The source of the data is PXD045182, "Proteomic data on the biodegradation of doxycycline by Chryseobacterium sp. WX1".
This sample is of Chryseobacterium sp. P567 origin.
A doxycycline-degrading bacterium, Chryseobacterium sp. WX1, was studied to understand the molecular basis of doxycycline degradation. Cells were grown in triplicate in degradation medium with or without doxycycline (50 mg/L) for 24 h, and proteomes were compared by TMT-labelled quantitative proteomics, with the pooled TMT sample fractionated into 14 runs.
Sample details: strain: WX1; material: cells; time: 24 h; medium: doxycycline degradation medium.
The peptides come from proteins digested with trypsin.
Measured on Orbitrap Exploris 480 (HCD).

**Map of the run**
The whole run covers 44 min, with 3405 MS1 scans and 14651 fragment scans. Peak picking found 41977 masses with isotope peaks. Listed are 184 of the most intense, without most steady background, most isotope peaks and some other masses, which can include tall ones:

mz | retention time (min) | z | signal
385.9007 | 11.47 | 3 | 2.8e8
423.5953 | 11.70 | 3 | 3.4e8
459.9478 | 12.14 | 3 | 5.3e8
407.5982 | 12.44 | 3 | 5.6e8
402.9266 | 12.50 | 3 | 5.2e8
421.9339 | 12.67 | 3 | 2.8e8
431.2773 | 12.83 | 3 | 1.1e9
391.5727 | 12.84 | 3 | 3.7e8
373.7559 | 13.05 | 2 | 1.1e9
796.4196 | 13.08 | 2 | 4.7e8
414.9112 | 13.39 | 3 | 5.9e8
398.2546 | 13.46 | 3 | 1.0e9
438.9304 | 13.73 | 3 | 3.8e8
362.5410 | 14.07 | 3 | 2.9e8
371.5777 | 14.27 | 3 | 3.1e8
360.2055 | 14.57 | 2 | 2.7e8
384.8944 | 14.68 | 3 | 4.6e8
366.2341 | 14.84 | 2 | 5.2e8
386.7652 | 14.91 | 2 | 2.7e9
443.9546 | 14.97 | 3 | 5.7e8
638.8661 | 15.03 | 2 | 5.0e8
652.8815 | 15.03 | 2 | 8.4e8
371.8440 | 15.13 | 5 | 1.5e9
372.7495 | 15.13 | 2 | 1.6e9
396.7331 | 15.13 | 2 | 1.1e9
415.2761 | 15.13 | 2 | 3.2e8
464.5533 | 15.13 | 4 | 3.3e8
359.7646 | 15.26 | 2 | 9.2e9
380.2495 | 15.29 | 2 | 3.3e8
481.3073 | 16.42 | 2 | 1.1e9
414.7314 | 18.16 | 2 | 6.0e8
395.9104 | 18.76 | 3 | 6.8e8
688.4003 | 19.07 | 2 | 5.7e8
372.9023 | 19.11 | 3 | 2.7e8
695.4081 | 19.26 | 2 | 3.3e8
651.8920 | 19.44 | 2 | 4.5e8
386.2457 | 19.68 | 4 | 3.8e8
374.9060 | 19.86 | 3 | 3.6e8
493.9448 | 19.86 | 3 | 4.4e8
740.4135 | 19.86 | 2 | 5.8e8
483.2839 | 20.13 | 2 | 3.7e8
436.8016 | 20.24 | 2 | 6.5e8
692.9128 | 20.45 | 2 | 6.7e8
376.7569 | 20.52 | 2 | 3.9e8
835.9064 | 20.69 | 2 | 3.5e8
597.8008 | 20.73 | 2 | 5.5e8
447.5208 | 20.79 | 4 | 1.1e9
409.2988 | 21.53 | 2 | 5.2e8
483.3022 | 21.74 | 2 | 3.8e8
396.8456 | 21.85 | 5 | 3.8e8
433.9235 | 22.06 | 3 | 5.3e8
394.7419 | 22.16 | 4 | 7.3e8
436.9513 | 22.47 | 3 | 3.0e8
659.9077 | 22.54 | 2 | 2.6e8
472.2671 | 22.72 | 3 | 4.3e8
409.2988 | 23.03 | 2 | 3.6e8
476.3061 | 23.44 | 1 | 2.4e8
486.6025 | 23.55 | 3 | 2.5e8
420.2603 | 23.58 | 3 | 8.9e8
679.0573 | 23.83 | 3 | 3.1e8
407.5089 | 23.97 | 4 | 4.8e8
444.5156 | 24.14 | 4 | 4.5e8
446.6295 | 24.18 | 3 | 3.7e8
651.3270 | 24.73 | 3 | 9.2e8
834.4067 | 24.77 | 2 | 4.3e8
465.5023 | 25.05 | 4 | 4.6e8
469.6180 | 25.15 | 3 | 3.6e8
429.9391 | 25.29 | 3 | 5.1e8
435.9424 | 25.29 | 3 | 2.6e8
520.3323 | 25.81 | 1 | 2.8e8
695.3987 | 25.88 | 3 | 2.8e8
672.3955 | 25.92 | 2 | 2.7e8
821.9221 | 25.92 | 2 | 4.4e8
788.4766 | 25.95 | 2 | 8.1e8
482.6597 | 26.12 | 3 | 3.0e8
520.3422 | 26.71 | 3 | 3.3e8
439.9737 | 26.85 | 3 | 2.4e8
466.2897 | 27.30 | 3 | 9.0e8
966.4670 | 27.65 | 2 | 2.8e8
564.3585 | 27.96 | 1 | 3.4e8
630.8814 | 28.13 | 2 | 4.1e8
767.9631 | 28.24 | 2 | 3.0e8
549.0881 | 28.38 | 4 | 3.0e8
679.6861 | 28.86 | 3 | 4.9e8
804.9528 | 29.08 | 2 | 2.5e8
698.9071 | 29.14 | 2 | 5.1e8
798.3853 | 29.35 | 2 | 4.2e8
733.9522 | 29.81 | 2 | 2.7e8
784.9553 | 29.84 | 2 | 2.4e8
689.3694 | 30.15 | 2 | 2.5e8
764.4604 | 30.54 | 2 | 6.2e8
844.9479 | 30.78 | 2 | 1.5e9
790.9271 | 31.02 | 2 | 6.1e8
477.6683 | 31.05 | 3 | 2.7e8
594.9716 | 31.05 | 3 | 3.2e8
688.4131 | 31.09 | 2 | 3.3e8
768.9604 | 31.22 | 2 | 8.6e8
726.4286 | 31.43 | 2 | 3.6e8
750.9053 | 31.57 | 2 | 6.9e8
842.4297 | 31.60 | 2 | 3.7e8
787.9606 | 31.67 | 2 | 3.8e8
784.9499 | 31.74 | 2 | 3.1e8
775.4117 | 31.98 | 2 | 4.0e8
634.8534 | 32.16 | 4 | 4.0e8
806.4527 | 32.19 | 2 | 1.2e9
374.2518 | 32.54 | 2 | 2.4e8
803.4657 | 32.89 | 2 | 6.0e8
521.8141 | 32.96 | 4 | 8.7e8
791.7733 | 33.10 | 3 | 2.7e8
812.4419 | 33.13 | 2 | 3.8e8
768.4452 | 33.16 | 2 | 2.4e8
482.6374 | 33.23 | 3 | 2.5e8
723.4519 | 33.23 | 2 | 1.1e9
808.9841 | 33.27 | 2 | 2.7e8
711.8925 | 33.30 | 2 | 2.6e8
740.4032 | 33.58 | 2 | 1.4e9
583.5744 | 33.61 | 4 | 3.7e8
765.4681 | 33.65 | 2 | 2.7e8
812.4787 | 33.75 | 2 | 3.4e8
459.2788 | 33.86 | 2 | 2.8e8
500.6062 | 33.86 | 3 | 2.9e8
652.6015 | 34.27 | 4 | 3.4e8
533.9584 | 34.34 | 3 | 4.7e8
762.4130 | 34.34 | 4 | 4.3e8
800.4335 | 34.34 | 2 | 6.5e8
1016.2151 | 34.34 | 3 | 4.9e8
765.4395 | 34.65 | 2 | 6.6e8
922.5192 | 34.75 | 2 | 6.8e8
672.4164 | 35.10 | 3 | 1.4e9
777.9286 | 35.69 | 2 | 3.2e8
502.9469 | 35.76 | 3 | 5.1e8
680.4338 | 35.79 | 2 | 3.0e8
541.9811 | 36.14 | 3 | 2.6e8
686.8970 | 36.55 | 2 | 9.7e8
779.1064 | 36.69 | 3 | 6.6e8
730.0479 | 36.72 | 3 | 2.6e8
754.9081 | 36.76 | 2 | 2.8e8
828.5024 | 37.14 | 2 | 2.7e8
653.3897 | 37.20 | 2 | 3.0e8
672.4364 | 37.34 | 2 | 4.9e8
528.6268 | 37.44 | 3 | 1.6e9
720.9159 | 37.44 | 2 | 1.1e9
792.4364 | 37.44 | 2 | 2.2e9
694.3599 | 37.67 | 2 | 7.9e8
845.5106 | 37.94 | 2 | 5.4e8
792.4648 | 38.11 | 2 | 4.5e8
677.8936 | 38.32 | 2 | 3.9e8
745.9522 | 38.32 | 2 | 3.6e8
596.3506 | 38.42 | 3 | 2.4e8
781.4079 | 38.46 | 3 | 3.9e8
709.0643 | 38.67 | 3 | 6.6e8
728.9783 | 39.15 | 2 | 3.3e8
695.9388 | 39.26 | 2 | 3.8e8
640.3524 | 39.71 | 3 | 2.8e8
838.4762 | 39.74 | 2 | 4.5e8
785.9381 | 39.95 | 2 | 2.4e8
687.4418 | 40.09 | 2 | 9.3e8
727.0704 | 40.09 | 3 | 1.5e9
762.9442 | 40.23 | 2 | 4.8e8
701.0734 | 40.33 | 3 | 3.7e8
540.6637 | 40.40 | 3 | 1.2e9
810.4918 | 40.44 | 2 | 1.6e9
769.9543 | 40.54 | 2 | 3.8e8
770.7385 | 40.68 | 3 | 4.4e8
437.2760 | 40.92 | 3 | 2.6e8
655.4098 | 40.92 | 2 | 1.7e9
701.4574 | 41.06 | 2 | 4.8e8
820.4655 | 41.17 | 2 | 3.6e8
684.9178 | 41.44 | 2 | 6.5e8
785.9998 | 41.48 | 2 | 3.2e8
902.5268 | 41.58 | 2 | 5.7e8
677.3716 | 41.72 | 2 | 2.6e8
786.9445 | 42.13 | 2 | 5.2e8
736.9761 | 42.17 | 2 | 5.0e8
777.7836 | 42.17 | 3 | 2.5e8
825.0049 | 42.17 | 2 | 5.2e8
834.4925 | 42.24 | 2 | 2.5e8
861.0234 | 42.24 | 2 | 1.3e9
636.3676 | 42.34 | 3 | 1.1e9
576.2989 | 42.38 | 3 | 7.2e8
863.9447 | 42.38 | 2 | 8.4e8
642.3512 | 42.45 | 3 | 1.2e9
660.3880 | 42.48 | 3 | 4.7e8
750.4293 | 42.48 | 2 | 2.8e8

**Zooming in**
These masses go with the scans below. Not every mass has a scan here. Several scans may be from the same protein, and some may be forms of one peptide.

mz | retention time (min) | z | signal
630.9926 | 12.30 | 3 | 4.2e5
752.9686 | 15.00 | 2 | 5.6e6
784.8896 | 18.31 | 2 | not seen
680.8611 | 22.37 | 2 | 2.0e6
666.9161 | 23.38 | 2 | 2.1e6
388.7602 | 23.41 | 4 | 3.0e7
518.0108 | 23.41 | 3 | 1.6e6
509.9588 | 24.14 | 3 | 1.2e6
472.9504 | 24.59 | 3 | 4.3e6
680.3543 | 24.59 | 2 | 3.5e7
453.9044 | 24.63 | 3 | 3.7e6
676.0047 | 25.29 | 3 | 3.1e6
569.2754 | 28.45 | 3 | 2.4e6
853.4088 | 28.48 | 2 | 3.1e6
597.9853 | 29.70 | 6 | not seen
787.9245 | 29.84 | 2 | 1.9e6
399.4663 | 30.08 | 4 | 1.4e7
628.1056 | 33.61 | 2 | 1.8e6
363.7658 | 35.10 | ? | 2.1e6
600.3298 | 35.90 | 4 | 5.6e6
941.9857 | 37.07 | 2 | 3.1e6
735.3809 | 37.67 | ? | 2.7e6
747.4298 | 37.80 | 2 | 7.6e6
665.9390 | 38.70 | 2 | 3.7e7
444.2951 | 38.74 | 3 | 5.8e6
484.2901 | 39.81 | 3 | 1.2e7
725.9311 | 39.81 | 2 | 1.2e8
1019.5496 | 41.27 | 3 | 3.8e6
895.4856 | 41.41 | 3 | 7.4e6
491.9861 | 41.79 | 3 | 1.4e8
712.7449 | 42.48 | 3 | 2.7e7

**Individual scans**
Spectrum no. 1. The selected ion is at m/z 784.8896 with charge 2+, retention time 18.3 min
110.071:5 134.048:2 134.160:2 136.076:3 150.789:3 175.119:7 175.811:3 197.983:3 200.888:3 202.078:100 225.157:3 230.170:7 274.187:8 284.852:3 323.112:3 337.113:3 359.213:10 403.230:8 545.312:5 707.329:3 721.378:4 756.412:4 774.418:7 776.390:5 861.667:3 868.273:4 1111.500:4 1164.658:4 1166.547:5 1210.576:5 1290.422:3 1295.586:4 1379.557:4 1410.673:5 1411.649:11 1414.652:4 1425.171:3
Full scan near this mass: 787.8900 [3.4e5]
Matched peaks:
y1: 175.119
y2: 274.187
y3: 403.230
y9: 1111.500
y10: 1210.576
b1: 359.213
b3: 545.312
b5: 774.418
b8: 1166.547
b9: 1295.586
b5-H2O: 756.412
imm(Y): 136.076
whole tag: 230.170
Rank 1: [TMT6plex]-EVSTQYNDEVR (prob. 90%)

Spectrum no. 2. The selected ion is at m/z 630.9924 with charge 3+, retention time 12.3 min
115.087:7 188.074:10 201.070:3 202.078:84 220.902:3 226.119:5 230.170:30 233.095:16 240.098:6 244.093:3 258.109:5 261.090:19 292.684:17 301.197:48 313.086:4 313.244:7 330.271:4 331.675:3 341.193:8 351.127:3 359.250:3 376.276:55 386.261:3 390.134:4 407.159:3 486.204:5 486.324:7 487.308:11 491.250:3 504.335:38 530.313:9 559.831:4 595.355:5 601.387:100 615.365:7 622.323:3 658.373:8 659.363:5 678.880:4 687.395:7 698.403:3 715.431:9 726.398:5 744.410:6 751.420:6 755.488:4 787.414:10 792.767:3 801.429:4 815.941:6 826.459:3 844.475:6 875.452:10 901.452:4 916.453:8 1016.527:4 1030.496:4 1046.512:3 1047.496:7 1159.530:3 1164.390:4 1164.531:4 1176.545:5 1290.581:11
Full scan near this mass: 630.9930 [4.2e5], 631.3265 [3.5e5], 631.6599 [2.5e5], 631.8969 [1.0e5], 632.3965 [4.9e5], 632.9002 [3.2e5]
Matched peaks:
y1: 376.276
y2: 504.335
y3: 601.387
y3 2+: 301.197
y4: 715.431
y5: 844.475
y7: 1016.527
y8 2+: 687.395
y9 2+: 751.420
y10 2+: 815.941
b2: 261.090
b3: 390.134
b5: 875.452
b7: 1047.496
b8: 1176.545
b9: 1290.581
y1-NH3: 359.250
y2-H2O: 486.324
y2-NH3: 487.308
y3-NH3 2+: 292.684
y4-NH3: 698.403
y5-H2O: 826.459
y8-NH3 2+: 678.880
a2: 233.095
internal PQ: 226.119
internal EQ-H2O: 240.098
internal EN: 244.093
internal EQ: 258.109
internal K[TMT6plex]GD: 530.313
internal EQK[TMT6plex]: 615.365
internal QK[TMT6plex]GD: 658.373
internal EEQK[TMT6plex]: 744.410
whole tag: 230.170
Rank 1: MEEQK[TMT6plex]GDENPQK[TMT6plex] (prob. 99%)

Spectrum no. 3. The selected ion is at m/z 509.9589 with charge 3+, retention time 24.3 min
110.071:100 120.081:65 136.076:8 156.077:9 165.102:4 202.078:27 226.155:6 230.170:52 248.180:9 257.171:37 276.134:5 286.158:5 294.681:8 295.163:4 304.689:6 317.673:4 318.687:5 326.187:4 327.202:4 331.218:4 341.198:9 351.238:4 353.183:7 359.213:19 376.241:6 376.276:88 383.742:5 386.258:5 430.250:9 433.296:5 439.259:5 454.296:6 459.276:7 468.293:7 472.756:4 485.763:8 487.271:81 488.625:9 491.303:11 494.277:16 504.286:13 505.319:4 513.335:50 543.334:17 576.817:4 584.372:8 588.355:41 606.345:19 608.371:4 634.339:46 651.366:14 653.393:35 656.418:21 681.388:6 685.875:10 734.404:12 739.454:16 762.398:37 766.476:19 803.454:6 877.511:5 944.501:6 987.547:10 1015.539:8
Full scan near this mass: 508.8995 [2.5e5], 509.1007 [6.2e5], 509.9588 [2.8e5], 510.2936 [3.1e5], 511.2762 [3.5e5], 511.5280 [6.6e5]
Matched peaks:
y1: 376.276
y2: 513.335
y2 2+: 257.171
y3: 584.372
y4: 653.393
y4 2+: 327.202
y5: 766.476
y5 2+: 383.742
b1: 359.213
b2: 487.271
b3: 634.339
b4: 762.398
b6: 944.501
b7: 1015.539
y4-NH3 2+: 318.687
y6-NH3: 877.511
y6-NH3 2+: 439.259
y8-NH3 2+: 576.817
a1: 331.218
a2: 459.276
a3: 606.345
a4: 734.404
a7: 987.547
p-NH3 3+: 504.286
internal QF: 276.134
imm(H): 110.071
imm(F): 120.081
whole tag: 230.170
Rank 1: [TMT6plex]-EQFQLS[Dehydrated]AHK[TMT6plex] (prob. 90%)

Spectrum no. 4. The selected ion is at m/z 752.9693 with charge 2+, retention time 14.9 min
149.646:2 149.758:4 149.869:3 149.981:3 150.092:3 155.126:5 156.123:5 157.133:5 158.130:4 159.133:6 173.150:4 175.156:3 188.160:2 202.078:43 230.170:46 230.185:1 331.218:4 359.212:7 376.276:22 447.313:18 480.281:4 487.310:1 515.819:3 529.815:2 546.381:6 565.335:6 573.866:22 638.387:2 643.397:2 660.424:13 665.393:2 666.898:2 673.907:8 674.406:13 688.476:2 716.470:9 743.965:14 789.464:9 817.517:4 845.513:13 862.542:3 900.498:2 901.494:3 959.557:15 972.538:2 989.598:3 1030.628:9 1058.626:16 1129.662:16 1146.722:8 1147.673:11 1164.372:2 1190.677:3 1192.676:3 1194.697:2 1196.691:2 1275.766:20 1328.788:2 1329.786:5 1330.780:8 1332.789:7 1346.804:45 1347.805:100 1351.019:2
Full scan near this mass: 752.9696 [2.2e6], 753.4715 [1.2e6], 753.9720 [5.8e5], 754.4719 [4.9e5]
Matched peaks:
y1: 376.276
y2: 447.313
y3: 546.381
y4: 660.424
y5: 789.464
y6: 1146.722
y6 2+: 573.866
b1: 359.212
b2: 716.470
b3: 845.513
b4: 959.557
b4 2+: 480.281
b5: 1058.626
b5 2+: 529.815
b6: 1129.662
b6 2+: 565.335
y4-NH3: 643.397
a1: 331.218
a2: 688.476
a3: 817.517
a5: 1030.628
p-H2O 2+: 743.965
whole tag: 230.170
Rank 1: [TMT6plex]-EK[TMT6plex]ENVAK[TMT6plex] (prob. 99%)

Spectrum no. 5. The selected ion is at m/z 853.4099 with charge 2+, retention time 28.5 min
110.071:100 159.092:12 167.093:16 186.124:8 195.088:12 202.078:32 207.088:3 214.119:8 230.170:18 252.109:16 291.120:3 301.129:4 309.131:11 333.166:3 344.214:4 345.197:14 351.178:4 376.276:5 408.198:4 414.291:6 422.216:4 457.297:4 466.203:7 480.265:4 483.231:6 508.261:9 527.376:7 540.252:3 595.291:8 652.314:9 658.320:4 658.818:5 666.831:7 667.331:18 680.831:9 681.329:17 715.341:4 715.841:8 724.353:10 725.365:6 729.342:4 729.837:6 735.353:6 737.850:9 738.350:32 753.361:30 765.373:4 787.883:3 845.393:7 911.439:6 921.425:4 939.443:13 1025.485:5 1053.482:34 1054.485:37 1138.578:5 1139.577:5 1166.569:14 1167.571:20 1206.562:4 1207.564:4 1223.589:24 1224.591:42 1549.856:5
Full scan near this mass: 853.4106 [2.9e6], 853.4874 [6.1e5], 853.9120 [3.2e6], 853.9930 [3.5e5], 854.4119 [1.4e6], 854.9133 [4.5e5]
Matched peaks:
y4: 483.231
y5: 540.252
b1: 345.197
b2: 508.261
b3: 595.291
b4: 652.314
b5: 753.361
b6: 939.443
b7: 1053.482
b8: 1166.569
b9: 1223.589
b10 2+: 680.831
b11 2+: 737.850
y2-H2O: 214.119
y4-NH3: 466.203
b5-H2O: 735.353
b6-H2O: 921.425
b9-NH3: 1206.562
b11-NH3 2+: 729.342
a2: 480.265
a5: 725.365
a7: 1025.485
a8: 1138.578
internal GH-CO: 167.093
internal GH: 195.088
internal HN: 252.109
internal WN: 301.129
internal GHN: 309.131
internal HNV: 351.178
internal GHNV: 408.198
internal NLGH: 422.216
imm(H): 110.071
imm(W): 159.092
whole tag: 230.170
b11-NH3 2+ iso1: 729.837
b7 iso1: 1054.485
a8 iso1: 1139.577
b9-NH3 iso1: 1207.564
Rank 1: [TMT6plex]-DYSGTWNLGHNVN (prob. 99%)

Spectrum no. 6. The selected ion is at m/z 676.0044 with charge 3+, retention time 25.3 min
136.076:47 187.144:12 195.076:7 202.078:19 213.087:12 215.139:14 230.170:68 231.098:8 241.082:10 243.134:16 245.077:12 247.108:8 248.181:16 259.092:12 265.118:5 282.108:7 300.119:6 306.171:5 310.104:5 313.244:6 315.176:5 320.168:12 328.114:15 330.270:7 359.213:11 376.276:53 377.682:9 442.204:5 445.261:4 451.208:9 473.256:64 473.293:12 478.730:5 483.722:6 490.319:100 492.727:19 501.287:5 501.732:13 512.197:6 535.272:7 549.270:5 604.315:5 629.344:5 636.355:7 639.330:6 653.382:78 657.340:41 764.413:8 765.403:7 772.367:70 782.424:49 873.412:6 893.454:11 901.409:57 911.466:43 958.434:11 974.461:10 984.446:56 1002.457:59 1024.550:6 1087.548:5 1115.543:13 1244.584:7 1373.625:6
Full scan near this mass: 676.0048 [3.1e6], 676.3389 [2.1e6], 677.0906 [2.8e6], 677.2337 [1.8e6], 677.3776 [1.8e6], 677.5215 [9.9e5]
Matched peaks:
y1: 376.276
y2: 490.319
y3: 653.382
y4: 782.424
y5: 911.466
y6: 1024.550
b1: 359.213
b2: 473.256
b4: 657.340
b5: 772.367
b6: 901.409
b7: 1002.457
b8: 1115.543
b9: 1244.584
b10: 1373.625
y2-NH3: 473.293
y3-NH3: 636.355
y4-H2O: 764.413
y4-NH3: 765.403
y5-H2O: 893.454
b4-H2O: 639.330
b7-H2O: 984.446
a2: 445.261
a4: 629.344
a6: 873.412
a7: 974.461
a8: 1087.548
internal TL-CO: 187.144
internal ET-H2O: 213.087
internal TL: 215.139
internal ET: 231.098
internal EE-H2O: 241.082
internal LE: 243.134
internal DE: 245.077
internal EE: 259.092
internal PSD-H2O: 282.108
internal PSD: 300.119
imm(Y): 136.076
whole tag: 230.170
Rank 1: [TMT6plex]-ENPSDETLEEYNK[TMT6plex] (prob. 99%)

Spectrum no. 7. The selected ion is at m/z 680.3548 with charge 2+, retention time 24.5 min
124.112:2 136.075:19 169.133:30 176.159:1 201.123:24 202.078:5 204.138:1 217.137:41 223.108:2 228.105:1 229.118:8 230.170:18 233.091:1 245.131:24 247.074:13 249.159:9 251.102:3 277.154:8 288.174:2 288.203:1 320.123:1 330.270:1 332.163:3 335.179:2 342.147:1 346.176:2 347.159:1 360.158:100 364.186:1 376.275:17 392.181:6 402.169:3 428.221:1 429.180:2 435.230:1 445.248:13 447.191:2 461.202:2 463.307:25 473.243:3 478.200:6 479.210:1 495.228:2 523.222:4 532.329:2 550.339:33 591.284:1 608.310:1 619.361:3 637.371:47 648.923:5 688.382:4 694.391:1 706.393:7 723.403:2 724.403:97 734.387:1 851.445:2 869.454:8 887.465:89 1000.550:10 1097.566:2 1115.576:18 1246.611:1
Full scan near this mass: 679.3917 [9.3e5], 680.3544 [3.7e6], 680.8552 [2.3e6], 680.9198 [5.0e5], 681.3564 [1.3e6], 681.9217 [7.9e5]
Matched peaks:
y1: 376.275
y2: 463.307
y3: 550.339
y4: 637.371
y5: 724.403
y6: 887.465
y7: 1000.550
y8: 1115.576
y9: 1246.611
b2: 245.131
b3: 360.158
b4: 473.243
y3-H2O: 532.329
y4-H2O: 619.361
y5-H2O: 706.393
y6-H2O: 869.454
y6-H2O 2+: 435.230
y8-H2O: 1097.566
b3-H2O: 342.147
a2: 217.137
a3: 332.163
a4: 445.248
internal DI-CO: 201.123
internal YS-CO: 223.108
internal DI: 229.118
internal YS-H2O: 233.091
internal MD: 247.074
internal IY-CO: 249.159
internal YS: 251.102
internal IY: 277.154
internal IYS-H2O: 346.176
internal IYS: 364.186
internal DIY: 392.181
internal DIYS: 479.210
internal MDIY: 523.222
imm(Y): 136.075
whole tag: 230.170
Rank 1: LMDIYSSSSK[TMT6plex] (prob. 99%)

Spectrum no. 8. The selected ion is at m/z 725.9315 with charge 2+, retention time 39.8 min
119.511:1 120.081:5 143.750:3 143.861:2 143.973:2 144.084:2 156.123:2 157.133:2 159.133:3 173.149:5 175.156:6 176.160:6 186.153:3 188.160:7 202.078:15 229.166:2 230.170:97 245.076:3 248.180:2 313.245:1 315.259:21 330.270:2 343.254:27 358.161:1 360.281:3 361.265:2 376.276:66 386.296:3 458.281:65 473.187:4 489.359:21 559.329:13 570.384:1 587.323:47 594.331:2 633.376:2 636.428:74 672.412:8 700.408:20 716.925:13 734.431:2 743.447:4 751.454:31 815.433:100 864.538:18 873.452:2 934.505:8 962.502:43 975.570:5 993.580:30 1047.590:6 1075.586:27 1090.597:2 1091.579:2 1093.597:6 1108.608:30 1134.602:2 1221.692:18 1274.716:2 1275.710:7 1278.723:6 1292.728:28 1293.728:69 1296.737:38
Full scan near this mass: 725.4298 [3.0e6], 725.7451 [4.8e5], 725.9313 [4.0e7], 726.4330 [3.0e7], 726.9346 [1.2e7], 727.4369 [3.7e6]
Matched peaks:
y1: 376.276
y2: 489.359
y3: 636.428
y4: 751.454
y5: 864.538
y6: 993.580
y7: 1108.608
b1: 343.254
b2: 458.281
b3: 587.323
b4: 700.408
b5: 815.433
b6: 962.502
b7: 1075.586
y4-NH3: 734.431
y6-H2O: 975.570
y7-H2O: 1090.597
y7-NH3: 1091.579
a1: 315.259
a3: 559.329
a4: 672.412
a6: 934.505
a7: 1047.590
p-H2O 2+: 716.925
internal DE: 245.076
internal DEI: 358.161
internal DEID: 473.187
imm(F): 120.081
whole tag: 230.170
Rank 1: [TMT6plex]-LDEIDFIK[TMT6plex] (prob. 99%)

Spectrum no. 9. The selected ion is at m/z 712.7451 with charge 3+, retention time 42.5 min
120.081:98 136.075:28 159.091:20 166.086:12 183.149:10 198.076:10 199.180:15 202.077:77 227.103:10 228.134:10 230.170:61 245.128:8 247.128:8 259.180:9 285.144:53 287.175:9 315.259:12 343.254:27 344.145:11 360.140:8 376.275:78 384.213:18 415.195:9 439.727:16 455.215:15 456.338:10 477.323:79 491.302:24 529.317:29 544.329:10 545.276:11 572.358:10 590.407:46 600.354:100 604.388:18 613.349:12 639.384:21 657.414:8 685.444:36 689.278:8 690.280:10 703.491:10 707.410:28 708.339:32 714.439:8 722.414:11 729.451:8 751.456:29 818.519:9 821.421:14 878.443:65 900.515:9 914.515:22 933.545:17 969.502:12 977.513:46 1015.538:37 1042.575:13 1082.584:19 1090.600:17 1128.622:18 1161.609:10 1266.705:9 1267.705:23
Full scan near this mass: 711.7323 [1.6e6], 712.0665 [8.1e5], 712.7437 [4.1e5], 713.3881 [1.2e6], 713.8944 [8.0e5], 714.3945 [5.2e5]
Matched peaks:
y1: 376.275
y2: 477.323
y3: 590.407
y4: 703.491
y5: 818.519
y6: 933.545
b3: 545.276
b4: 708.339
b5: 821.421
b6: 878.443
b7: 977.513
b8: 1090.600
internal IDD: 344.145
imm(Y): 136.075
whole tag: 230.170
Rank 1: [TMT6plex]-DEAYIGVLIDDLITK[TMT6plex] (prob. 99%)

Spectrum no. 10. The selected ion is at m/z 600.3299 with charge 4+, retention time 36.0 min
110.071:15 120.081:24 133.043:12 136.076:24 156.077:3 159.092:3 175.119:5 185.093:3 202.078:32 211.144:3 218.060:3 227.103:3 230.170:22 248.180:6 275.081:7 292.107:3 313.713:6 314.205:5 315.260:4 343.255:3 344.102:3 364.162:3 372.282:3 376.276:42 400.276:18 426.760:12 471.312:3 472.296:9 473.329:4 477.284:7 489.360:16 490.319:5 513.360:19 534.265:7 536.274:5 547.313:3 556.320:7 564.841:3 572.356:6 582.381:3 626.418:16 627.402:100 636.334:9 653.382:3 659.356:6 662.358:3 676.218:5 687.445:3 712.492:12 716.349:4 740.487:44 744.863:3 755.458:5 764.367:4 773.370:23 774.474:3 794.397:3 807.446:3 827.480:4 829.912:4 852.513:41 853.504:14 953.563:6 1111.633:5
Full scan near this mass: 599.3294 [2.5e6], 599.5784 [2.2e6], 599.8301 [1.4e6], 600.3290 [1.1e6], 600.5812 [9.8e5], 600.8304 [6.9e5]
Matched peaks:
y1: 376.276
y2: 489.360
y3: 626.418
y3 2+: 313.713
y4: 755.458
y5: 852.513
y5 2+: 426.760
y6: 953.563
y6 2+: 477.284
y8: 1111.633
y8 2+: 556.320
y9 2+: 636.334
y10 2+: 716.349
y11 2+: 744.863
y12 2+: 773.370
y13 2+: 829.912
b2: 400.276
b3: 513.360
b4: 627.402
b5: 740.487
y8-H2O 2+: 547.313
y12-H2O 2+: 764.367
a2: 372.282
a5: 712.492
internal GC[Carbamidomethyl]: 218.060
internal PE: 227.103
internal GGC[Carbamidomethyl]: 275.081
internal PEH: 364.162
imm(H): 110.071
imm(C(cam)): 133.043
whole tag: 230.170
Rank 1: [TMT6plex]-GLINIIGGC[Carbamidomethyl]C[Carbamidomethyl]GTTPEHIK[TMT6plex] (prob. 99%)

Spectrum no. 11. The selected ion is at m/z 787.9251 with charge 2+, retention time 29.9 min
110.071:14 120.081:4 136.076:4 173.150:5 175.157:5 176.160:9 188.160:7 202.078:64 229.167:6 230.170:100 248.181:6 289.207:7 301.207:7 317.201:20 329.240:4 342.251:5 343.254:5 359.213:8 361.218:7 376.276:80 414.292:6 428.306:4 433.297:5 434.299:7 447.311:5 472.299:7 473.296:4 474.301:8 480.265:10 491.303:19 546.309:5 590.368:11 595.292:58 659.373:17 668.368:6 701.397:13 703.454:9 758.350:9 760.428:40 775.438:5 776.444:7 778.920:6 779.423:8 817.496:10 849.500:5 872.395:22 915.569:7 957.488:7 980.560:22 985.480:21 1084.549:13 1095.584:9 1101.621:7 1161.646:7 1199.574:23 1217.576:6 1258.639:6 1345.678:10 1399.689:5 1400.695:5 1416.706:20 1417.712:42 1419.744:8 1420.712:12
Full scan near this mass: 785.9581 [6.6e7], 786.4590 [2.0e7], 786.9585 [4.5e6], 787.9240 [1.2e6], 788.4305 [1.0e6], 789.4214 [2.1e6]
Matched peaks:
y1: 376.276
y2: 491.303
y3: 590.368
y4: 703.454
y5: 817.496
y6: 980.560
y7: 1095.584
y8: 1258.639
b1: 317.201
b2: 480.265
b3: 595.292
b4: 758.350
b5: 872.395
b6: 985.480
b7: 1084.549
b8: 1199.574
y2-H2O: 473.296
a1: 289.207
a6: 957.488
p-H2O 2+: 778.920
imm(Y): 136.076
whole tag: 230.170
p-H2O 2+ iso1: 779.423
Rank 1: [TMT6plex]-SYDYNLVDK[TMT6plex] (prob. 99%)

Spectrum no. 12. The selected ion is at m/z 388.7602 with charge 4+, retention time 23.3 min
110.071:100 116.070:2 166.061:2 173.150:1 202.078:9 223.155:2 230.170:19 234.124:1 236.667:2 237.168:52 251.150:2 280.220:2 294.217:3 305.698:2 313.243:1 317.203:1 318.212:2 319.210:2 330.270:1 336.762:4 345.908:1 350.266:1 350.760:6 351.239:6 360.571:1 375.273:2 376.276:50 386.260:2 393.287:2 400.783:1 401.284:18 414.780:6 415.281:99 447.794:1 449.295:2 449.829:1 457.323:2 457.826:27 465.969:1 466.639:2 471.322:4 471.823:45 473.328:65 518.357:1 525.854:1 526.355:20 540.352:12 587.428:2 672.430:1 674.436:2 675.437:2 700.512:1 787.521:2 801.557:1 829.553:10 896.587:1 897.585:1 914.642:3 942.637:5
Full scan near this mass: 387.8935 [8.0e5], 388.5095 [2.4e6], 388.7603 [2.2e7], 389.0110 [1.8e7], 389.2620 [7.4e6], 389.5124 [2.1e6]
Matched peaks:
y1: 376.276
y2: 473.328
y2 2+: 237.168
y3 2+: 305.698
b1: 587.428
b1 2+: 294.217
b2: 700.512
b2 2+: 350.760
b3: 829.553
b3 2+: 415.281
b4: 942.637
b4 2+: 471.823
b5 2+: 540.352
b5 3+: 360.571
a3: 801.557
a4: 914.642
internal LH-CO: 223.155
internal LH: 251.150
imm(H): 110.071
whole tag: 230.170
Rank 1: [TMT6plex]-K[TMT6plex]LELHPK[TMT6plex] (prob. 99%)

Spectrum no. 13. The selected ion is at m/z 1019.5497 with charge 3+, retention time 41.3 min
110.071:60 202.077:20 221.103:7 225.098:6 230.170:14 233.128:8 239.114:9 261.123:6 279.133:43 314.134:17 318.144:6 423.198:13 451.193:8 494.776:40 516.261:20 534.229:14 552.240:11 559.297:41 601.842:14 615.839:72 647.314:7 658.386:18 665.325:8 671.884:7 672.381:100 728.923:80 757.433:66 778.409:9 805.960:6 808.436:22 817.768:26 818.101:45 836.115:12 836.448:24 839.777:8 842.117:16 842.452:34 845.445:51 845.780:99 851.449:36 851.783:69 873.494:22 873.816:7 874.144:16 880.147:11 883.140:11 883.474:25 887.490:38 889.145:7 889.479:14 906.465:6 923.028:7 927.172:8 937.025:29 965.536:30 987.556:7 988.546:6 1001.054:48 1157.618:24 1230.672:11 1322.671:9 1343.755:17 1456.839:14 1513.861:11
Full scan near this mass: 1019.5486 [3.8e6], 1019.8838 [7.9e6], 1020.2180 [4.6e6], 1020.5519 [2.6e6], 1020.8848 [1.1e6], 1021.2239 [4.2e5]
Matched peaks:
y2: 279.133
b3: 516.261
b5: 988.546
b5 2+: 494.776
b6 2+: 559.297
b7: 1230.672
b7 2+: 615.839
b8: 1343.755
b8 2+: 672.381
b9: 1456.839
b9 2+: 728.923
b10: 1513.861
b10 2+: 757.433
b11 2+: 805.960
b12 2+: 887.490
b13 2+: 937.025
b14 2+: 965.536
b15 2+: 1001.054
b18 2+: 1157.618
y2-H2O: 261.123
internal HT-H2O: 221.103
internal HT: 239.114
internal PTD: 314.134
internal GPY: 318.144
internal PTDH: 451.193
internal PTDHT: 552.240
internal PTDHTI: 665.325
imm(H): 110.071
whole tag: 230.170
Rank 1: [TMT6plex]-NGDK[TMT6plex]DELILGPYVGAPTDHTIIPY (prob. 99%)

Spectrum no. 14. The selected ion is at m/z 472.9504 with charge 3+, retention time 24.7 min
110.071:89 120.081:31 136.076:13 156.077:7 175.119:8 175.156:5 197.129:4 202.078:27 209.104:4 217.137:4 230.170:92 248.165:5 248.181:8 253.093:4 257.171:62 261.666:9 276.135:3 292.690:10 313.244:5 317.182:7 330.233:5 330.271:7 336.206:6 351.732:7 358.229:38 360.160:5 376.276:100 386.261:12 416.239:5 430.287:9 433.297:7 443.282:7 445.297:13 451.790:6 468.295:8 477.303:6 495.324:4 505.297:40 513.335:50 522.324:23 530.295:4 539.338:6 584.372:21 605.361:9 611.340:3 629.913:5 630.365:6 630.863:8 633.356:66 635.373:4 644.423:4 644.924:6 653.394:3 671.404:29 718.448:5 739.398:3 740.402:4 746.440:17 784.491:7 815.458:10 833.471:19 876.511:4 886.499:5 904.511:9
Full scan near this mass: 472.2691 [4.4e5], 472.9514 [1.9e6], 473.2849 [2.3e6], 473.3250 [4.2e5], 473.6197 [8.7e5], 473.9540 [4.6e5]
Against scan 3, this peptide measures about 111.03 Da lighter. Shared peaks include scan 3's y1, y2, y2 2+ and y3. Moved by the same mass: that scan's b6 to 833.471 (b5 here), b7 to 904.511 (b6 here).
Matched peaks:
y1: 376.276
y2: 513.335
y2 2+: 257.171
y3: 584.372
y3 2+: 292.690
y4: 671.404
y4 2+: 336.206
y5: 784.491
b1: 358.229
b2: 505.297
b3: 633.356
b4: 746.440
b5: 833.471
b6: 904.511
y2-H2O: 495.324
y4-H2O: 653.394
b5-H2O: 815.458
b6-H2O: 886.499
a1: 330.233
a2: 477.303
a3: 605.361
a4: 718.448
a6: 876.511
internal AH: 209.104
internal FQ: 276.135
imm(H): 110.071
imm(F): 120.081
whole tag: 230.170
Rank 1: [TMT6plex]-QFQLSAHK[TMT6plex] (prob. 99%)

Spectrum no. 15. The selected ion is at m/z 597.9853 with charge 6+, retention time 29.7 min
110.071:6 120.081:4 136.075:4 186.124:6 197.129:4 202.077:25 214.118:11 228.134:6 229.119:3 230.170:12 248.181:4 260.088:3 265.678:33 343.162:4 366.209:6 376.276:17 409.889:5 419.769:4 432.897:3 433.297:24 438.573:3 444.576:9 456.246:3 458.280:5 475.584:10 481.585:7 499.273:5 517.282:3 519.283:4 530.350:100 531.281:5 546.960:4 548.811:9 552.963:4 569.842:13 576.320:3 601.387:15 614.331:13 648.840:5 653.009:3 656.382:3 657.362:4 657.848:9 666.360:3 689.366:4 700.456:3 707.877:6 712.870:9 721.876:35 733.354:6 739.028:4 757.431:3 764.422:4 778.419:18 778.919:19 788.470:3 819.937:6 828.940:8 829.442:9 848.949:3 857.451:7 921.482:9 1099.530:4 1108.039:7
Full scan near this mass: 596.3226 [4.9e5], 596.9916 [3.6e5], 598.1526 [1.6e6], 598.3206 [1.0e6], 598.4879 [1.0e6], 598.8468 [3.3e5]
Matched peaks:
y1: 376.276
y2: 433.297
y3: 530.350
y3 2+: 265.678
y4: 601.387
y5: 700.456
b3 2+: 419.769
b5 2+: 548.811
b5 3+: 366.209
b6 2+: 614.331
b6 3+: 409.889
b7 2+: 657.848
b8 2+: 721.876
b8 3+: 481.585
b9 2+: 778.419
b9 3+: 519.283
b10 2+: 828.940
b10 3+: 552.963
b11 2+: 857.451
b12 2+: 921.482
b16 2+: 1108.039
b16 3+: 739.028
y9-NH3 2+: 569.842
b7-H2O 2+: 648.840
b8-H2O 2+: 712.870
b10-H2O 2+: 819.937
b16-NH3 2+: 1099.530
internal VN-CO: 186.124
internal VN: 214.118
internal IN: 228.134
internal VE: 229.119
internal SGD: 260.088
internal NVE: 343.162
internal NVEI: 456.246
imm(H): 110.071
whole tag: 230.170
b9 2+ iso1: 778.919
b10 2+ iso1: 829.442
Rank 1: [TMT6plex]-NHK[TMT6plex]EEMSQLTGQNSGDVNVEINVAPGK[TMT6plex] (prob. 99%)

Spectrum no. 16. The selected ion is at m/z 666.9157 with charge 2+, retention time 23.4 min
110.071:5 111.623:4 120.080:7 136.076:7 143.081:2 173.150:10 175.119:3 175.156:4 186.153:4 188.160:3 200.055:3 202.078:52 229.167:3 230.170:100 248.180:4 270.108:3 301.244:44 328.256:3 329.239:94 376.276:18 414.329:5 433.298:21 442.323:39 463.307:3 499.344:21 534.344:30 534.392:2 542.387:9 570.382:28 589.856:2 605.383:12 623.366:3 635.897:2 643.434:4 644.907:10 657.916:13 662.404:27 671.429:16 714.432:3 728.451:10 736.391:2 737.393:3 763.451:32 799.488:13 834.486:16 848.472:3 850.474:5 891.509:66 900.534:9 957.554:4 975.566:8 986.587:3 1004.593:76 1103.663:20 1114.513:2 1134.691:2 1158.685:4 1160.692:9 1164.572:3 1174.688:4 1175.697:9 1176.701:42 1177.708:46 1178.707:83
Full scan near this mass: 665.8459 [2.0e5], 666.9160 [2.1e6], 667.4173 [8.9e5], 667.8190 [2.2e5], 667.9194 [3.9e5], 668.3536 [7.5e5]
Matched peaks:
y1: 376.276
y2: 433.298
y3: 534.344
y4: 605.383
y5: 662.404
y6: 763.451
y7: 834.486
y8: 891.509
y9: 1004.593
b1: 329.239
b2: 442.323
b3: 499.344
b4: 570.382
b5: 671.429
b6: 728.451
b7: 799.488
b8: 900.534
b9: 957.554
y9-H2O: 986.587
a1: 301.244
a2: 414.329
a4: 542.387
a5: 643.434
p-H2O 2+: 657.916
whole tag: 230.170
Rank 1: [TMT6plex]-VIGATGATGK[TMT6plex] (prob. 99%)

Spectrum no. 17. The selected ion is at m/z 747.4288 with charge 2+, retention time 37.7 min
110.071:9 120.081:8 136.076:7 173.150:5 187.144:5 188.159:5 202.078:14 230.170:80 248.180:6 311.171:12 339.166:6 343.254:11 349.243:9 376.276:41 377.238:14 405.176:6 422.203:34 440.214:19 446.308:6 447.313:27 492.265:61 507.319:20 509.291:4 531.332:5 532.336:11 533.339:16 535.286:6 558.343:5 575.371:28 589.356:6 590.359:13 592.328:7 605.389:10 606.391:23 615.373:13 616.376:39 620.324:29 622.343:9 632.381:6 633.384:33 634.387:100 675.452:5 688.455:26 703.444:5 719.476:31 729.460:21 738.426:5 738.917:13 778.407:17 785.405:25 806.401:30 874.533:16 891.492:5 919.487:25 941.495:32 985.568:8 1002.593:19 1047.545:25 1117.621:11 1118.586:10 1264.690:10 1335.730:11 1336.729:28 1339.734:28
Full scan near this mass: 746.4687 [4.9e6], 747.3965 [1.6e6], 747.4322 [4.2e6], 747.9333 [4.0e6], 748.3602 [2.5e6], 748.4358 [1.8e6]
Matched peaks:
y1: 376.276
y2: 447.313
y3: 575.371
y4: 688.455
y5: 874.533
y6: 1002.593
y7: 1117.621
b1: 377.238
b2: 492.265
b3: 620.324
b4: 806.401
b5: 919.487
b6: 1047.545
b7: 1118.586
y3-NH3: 558.343
y6-NH3: 985.568
a1: 349.243
a3: 592.328
a4: 778.407
a5: 891.492
p-H2O 2+: 738.426
p-NH3 2+: 738.917
imm(F): 120.081
whole tag: 230.170
Rank 1: [TMT6plex]-FDQWLQAK[TMT6plex] (prob. 99%)

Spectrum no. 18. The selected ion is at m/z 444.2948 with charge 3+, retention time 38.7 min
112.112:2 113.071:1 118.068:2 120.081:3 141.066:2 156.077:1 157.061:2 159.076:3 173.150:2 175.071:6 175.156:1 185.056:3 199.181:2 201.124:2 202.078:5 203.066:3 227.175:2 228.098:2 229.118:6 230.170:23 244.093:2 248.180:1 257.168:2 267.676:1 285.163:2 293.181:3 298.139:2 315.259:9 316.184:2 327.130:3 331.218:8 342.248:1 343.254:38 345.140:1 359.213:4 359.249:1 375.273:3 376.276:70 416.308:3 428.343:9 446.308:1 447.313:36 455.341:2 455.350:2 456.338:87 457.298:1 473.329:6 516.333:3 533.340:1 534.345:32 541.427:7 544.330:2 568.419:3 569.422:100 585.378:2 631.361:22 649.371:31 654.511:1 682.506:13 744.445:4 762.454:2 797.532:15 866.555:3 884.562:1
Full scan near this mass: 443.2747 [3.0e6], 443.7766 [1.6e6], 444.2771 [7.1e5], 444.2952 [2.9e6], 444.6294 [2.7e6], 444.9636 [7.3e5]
Matched peaks:
y1: 376.276
y2: 447.313
y3: 534.345
y3 2+: 267.676
y4: 649.371
y5: 762.454
b1: 343.254
b2: 456.338
b3: 569.422
b4: 682.506
b5: 797.532
b6: 884.562
y1-NH3: 359.249
y3-H2O: 516.333
y4-H2O: 631.361
y4-H2O 2+: 316.184
y5-H2O: 744.445
b6-H2O: 866.555
a1: 315.259
a2: 428.343
a3: 541.427
a4: 654.511
internal SA-H2O: 141.066
internal SA: 159.076
internal DS-CO: 175.071
internal DS-H2O: 185.056
internal IL-CO: 199.181
internal LD-CO: 201.124
internal DS: 203.066
internal IL: 227.175
internal LD: 229.118
whole tag: 230.170
Rank 1: [TMT6plex]-LILLDSAK[TMT6plex] (prob. 99%)

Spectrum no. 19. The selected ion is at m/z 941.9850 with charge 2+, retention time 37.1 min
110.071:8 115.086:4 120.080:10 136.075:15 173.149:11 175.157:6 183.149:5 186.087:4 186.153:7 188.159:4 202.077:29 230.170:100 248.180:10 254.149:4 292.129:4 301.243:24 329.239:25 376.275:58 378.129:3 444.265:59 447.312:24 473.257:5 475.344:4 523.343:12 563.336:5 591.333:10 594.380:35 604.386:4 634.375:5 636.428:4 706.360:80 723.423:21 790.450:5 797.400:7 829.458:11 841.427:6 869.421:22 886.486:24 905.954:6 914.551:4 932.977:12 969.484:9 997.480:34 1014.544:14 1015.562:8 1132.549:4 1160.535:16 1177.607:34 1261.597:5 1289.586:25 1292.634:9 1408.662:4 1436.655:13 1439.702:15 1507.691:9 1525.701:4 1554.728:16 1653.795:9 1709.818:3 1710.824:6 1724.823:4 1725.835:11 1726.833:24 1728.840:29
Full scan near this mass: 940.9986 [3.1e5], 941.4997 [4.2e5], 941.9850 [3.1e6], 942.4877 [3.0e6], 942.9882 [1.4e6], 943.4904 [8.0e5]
Matched peaks:
y1: 376.275
y2: 447.312
y3: 594.380
y4: 723.423
y5: 886.486
y6: 1014.544
y7: 1177.607
y8: 1292.634
y9: 1439.702
y10: 1554.728
b1: 329.239
b2: 444.265
b3: 591.333
b4: 706.360
b5: 869.421
b6: 997.480
b7: 1160.535
b8: 1289.586
b9: 1436.655
b10: 1507.691
a1: 301.243
a3: 563.336
a5: 841.427
a6: 969.484
a7: 1132.549
a8: 1261.597
a9: 1408.662
p-H2O 2+: 932.977
internal YQ: 292.129
internal DFD: 378.129
imm(F): 120.080
imm(Y): 136.075
whole tag: 230.170
Rank 1: [TMT6plex]-VDFDYQYEFAK[TMT6plex] (prob. 99%)

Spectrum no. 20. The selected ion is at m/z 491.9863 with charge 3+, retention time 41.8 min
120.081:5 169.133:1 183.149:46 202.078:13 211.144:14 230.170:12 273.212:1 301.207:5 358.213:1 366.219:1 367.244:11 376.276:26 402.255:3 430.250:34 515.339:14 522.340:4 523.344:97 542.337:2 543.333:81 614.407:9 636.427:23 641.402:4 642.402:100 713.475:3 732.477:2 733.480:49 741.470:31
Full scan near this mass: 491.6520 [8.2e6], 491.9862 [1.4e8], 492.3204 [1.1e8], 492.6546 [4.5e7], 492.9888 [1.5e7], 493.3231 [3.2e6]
Matched peaks:
y1: 376.276
y2: 523.344
y3: 636.427
y4: 733.480
y4 2+: 367.244
b1: 301.207
b2: 430.250
b3: 543.333
b4: 642.402
b5: 741.470
a1: 273.212
a2: 402.255
a3: 515.339
a4: 614.407
a5: 713.475
internal PI-CO: 183.149
internal PI: 211.144
internal PIF: 358.213
imm(F): 120.081
whole tag: 230.170
Rank 1: [TMT6plex]-AEIVVPIFK[TMT6plex] (prob. 99%)

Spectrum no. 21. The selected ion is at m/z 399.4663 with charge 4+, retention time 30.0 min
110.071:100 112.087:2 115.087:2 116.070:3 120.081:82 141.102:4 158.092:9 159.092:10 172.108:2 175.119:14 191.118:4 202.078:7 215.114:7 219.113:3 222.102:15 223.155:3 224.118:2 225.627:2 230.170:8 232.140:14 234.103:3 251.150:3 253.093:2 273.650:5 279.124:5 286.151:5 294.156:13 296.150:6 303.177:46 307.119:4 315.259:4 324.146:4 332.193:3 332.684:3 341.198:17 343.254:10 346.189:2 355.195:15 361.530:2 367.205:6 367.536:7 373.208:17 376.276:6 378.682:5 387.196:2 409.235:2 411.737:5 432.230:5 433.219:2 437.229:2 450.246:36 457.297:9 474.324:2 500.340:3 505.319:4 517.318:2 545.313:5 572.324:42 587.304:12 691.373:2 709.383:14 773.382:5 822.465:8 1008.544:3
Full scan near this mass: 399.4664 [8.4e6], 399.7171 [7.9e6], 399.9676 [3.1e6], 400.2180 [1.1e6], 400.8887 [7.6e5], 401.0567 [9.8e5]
Matched peaks:
y1: 175.119
y2: 232.140
y3: 303.177
y4: 450.246
y4 2+: 225.627
y5: 587.304
y5 2+: 294.156
y6: 773.382
y6 2+: 387.196
b1: 343.254
b2: 457.297
b3: 572.324
b4: 709.383
b4 2+: 355.195
b5: 822.465
b5 2+: 411.737
b6: 1008.544
y1-NH3: 158.092
y2-NH3: 215.114
y3-NH3: 286.151
y4-NH3: 433.219
y6-NH3 2+: 378.682
b4-H2O: 691.373
b4-H2O 2+: 346.189
a1: 315.259
internal FA-CO: 191.118
internal FA: 219.113
internal HL-CO: 223.155
internal HL: 251.150
internal DH: 253.093
internal WH-CO: 296.150
internal WH: 324.146
internal HLW: 437.229
imm(H): 110.071
imm(R-NH3): 112.087
imm(F): 120.081
imm(W): 159.092
whole tag: 230.170
Rank 1: [TMT6plex]-LNDHLWHFAGR (prob. 99%)

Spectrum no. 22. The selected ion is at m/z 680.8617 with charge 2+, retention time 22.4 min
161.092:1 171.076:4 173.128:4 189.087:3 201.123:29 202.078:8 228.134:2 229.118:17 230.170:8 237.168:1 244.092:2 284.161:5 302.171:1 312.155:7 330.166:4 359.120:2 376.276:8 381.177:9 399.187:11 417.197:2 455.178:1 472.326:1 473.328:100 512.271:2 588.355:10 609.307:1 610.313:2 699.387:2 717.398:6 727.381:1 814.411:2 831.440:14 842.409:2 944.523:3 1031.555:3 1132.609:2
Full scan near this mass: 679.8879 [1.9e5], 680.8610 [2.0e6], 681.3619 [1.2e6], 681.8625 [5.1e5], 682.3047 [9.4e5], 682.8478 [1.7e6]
Matched peaks:
y1: 376.276
y2: 473.328
y3: 588.355
y4: 717.398
y5: 831.440
y6: 944.523
y7: 1031.555
y8: 1132.609
b2: 229.118
b3: 330.166
b4: 417.197
y4-H2O: 699.387
y5-NH3: 814.411
b3-H2O: 312.155
b4-H2O: 399.187
b5-H2O: 512.271
a2: 201.123
a3: 302.171
internal TS-CO: 161.092
internal TS-H2O: 171.076
internal TS: 189.087
internal LN: 228.134
internal NE: 244.092
internal NED: 359.120
whole tag: 230.170
Rank 1: DITSLNEDPK[TMT6plex] (prob. 95%)

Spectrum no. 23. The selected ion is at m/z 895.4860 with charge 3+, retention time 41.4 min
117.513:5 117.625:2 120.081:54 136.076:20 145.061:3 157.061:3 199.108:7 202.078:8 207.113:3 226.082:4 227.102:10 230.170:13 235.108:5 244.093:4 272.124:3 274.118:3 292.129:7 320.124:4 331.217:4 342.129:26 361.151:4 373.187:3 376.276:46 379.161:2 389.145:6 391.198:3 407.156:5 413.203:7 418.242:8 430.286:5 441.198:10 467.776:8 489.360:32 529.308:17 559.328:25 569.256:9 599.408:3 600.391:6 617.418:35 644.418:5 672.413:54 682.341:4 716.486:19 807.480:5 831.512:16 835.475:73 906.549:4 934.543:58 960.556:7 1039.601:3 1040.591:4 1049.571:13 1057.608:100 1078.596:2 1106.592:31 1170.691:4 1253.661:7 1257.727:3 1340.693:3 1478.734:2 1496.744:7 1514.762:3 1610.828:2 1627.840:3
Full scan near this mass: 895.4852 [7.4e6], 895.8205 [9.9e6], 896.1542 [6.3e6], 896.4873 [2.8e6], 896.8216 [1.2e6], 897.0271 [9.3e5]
Matched peaks:
y1: 376.276
y2: 489.360
y3: 617.418
y4: 716.486
y5: 831.512
y6: 960.556
y7: 1057.608
y7 2+: 529.308
y8: 1170.691
y9: 1257.727
b1: 331.217
b2: 430.286
b3: 559.328
b4: 672.413
b5: 835.475
b6: 934.543
b7: 1049.571
b8: 1106.592
b9: 1253.661
b10: 1340.693
b12: 1514.762
b13: 1627.840
y3-H2O: 599.408
y3-NH3: 600.391
y7-H2O: 1039.601
y7-NH3: 1040.591
b12-H2O: 1496.744
b13-NH3: 1610.828
a4: 644.418
a5: 807.480
a6: 906.549
a8: 1078.596
internal PE-CO: 199.108
internal FS-CO: 207.113
internal PE: 227.102
internal FS: 235.108
internal VN[Deamidated]G: 272.124
internal GFS-H2O: 274.118
internal GFS: 292.129
internal N[Deamidated]GF: 320.124
internal PED: 342.129
internal GFSS: 379.161
internal N[Deamidated]GFS: 407.156
internal PEDV: 441.198
internal PEDVQ: 569.256
internal PEDVQI: 682.341
imm(F): 120.081
imm(Y): 136.076
whole tag: 230.170
Rank 1: [TMT6plex]-TVEIYVN[Deamidated]GFSSSLPEDVQIK[TMT6plex] (prob. 99%)

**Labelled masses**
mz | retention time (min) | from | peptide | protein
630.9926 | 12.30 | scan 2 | MEEQK[TMT6plex]GDENPQK[TMT6plex] | mnmG
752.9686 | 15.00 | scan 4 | [TMT6plex]-EK[TMT6plex]ENVAK[TMT6plex] | mnmG
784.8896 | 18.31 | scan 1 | [TMT6plex]-EVSTQYNDEVR | mnmG
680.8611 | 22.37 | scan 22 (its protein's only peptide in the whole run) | DITSLNEDPK[TMT6plex] | SusD/RagB family nutrient-binding outer membrane lipoprotein (A0A0N0ZWQ4) (rests on one peptide)
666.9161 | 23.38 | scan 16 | [TMT6plex]-VIGATGATGK[TMT6plex] | Semialdehyde dehydrogenase (A0A411DMZ3)
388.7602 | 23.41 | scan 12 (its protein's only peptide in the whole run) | [TMT6plex]-K[TMT6plex]LELHPK[TMT6plex] | Damage-inducible protein CinA (A0A0N0ZV46) (rests on one peptide)
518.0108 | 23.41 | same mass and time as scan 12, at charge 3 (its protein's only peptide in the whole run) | [TMT6plex]-K[TMT6plex]LELHPK[TMT6plex] | Damage-inducible protein CinA (A0A0N0ZV46) (rests on one peptide)
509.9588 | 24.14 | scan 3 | [TMT6plex]-EQFQLS[Dehydrated]AHK[TMT6plex] | rpsJ
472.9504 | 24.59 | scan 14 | [TMT6plex]-QFQLSAHK[TMT6plex] | rpsJ
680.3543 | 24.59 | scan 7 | LMDIYSSSSK[TMT6plex] | rpsJ
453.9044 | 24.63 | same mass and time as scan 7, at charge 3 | LMDIYSSSSK[TMT6plex] | rpsJ
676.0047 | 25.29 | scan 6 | [TMT6plex]-ENPSDETLEEYNK[TMT6plex] | Probable ATP-binding protein YbiT (A0A411DJZ8)
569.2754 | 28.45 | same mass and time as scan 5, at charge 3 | [TMT6plex]-DYSGTWNLGHNVN | Probable ATP-binding protein YbiT (A0A411DJZ8)
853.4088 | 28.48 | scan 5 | [TMT6plex]-DYSGTWNLGHNVN | Probable ATP-binding protein YbiT (A0A411DJZ8)
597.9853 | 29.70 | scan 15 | [TMT6plex]-NHK[TMT6plex]EEMSQLTGQNSGDVNVEINVAPGK[TMT6plex] | KRT9 of Homo sapiens (or a close relative), a contaminant
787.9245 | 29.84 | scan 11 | [TMT6plex]-SYDYNLVDK[TMT6plex] | rpsJ
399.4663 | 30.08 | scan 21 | [TMT6plex]-LNDHLWHFAGR | Phospholipase C, phosphocholine-specific (A0A411DHY5)
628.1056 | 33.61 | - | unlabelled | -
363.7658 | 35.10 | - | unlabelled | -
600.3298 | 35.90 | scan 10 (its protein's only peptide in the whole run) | [TMT6plex]-GLINIIGGC[Carbamidomethyl]C[Carbamidomethyl]GTTPEHIK[TMT6plex] | Methionine synthase (A0A4U8VNU1) (rests on one peptide)
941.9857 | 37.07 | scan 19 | [TMT6plex]-VDFDYQYEFAK[TMT6plex] | Semialdehyde dehydrogenase (A0A411DMZ3)
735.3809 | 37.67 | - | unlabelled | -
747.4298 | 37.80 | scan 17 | [TMT6plex]-FDQWLQAK[TMT6plex] | Phospholipase C, phosphocholine-specific (A0A411DHY5)
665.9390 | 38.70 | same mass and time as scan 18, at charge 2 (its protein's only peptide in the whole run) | [TMT6plex]-LILLDSAK[TMT6plex] | MBL fold metallo-hydrolase (A0A411DTL2) (rests on one peptide)
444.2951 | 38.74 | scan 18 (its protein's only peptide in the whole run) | [TMT6plex]-LILLDSAK[TMT6plex] | MBL fold metallo-hydrolase (A0A411DTL2) (rests on one peptide)
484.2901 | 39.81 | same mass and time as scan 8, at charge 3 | [TMT6plex]-LDEIDFIK[TMT6plex] | mnmG
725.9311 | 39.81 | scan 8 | [TMT6plex]-LDEIDFIK[TMT6plex] | mnmG
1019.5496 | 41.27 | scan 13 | [TMT6plex]-NGDK[TMT6plex]DELILGPYVGAPTDHTIIPY | GAF domain-containing protein (A0A1Z3VXK0)
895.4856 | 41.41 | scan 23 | [TMT6plex]-TVEIYVN[Deamidated]GFSSSLPEDVQIK[TMT6plex] | mnmG
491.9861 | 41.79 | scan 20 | [TMT6plex]-AEIVVPIFK[TMT6plex] | GAF domain-containing protein (A0A1Z3VXK0)
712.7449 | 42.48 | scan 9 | [TMT6plex]-DEAYIGVLIDDLITK[TMT6plex] | mnmG

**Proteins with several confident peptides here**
- Scans 1, 2, 4, 8, 9 and 23: 6 peptides of tRNA uridine 5-carboxymethylaminomethyl modification enzyme MnmG (mnmG, A0A411DS71, Chryseobacterium indologenes). These scans cover residues 214-225, 302-321, 404-418, 520-538 and 554-560 of its 620 residues.
- Scans 3, 7, 11 and 14: 4 peptides of Small ribosomal subunit protein uS10 (rpsJ, A0A0N0ZUR8, Chryseobacterium indologenes). These scans cover residues 11-19, 62-70 and 72-81 of its 101 residues.
- Scans 5 and 6: 2 peptides of Probable ATP-binding protein YbiT (EU348_05600, A0A411DJZ8, Chryseobacterium indologenes). These scans cover residues 379-391 and 610-622 of its 642 residues.
- Scans 13 and 20: 2 peptides of GAF domain-containing protein (EG352_21415, A0A1Z3VXK0, Chryseobacterium indologenes). These scans cover residues 46-69 and 104-112 of its 149 residues.
- Scans 16 and 19: 2 peptides of Semialdehyde dehydrogenase (EU348_11340, A0A411DMZ3, Chryseobacterium indologenes). These scans cover residues 5-14 and 86-96 of its 218 residues.
- Scans 17 and 21: 2 peptides of Phospholipase C, phosphocholine-specific (EU348_01440, A0A411DHY5, Chryseobacterium indologenes). These scans cover residues 129-136 and 757-767 of its 781 residues.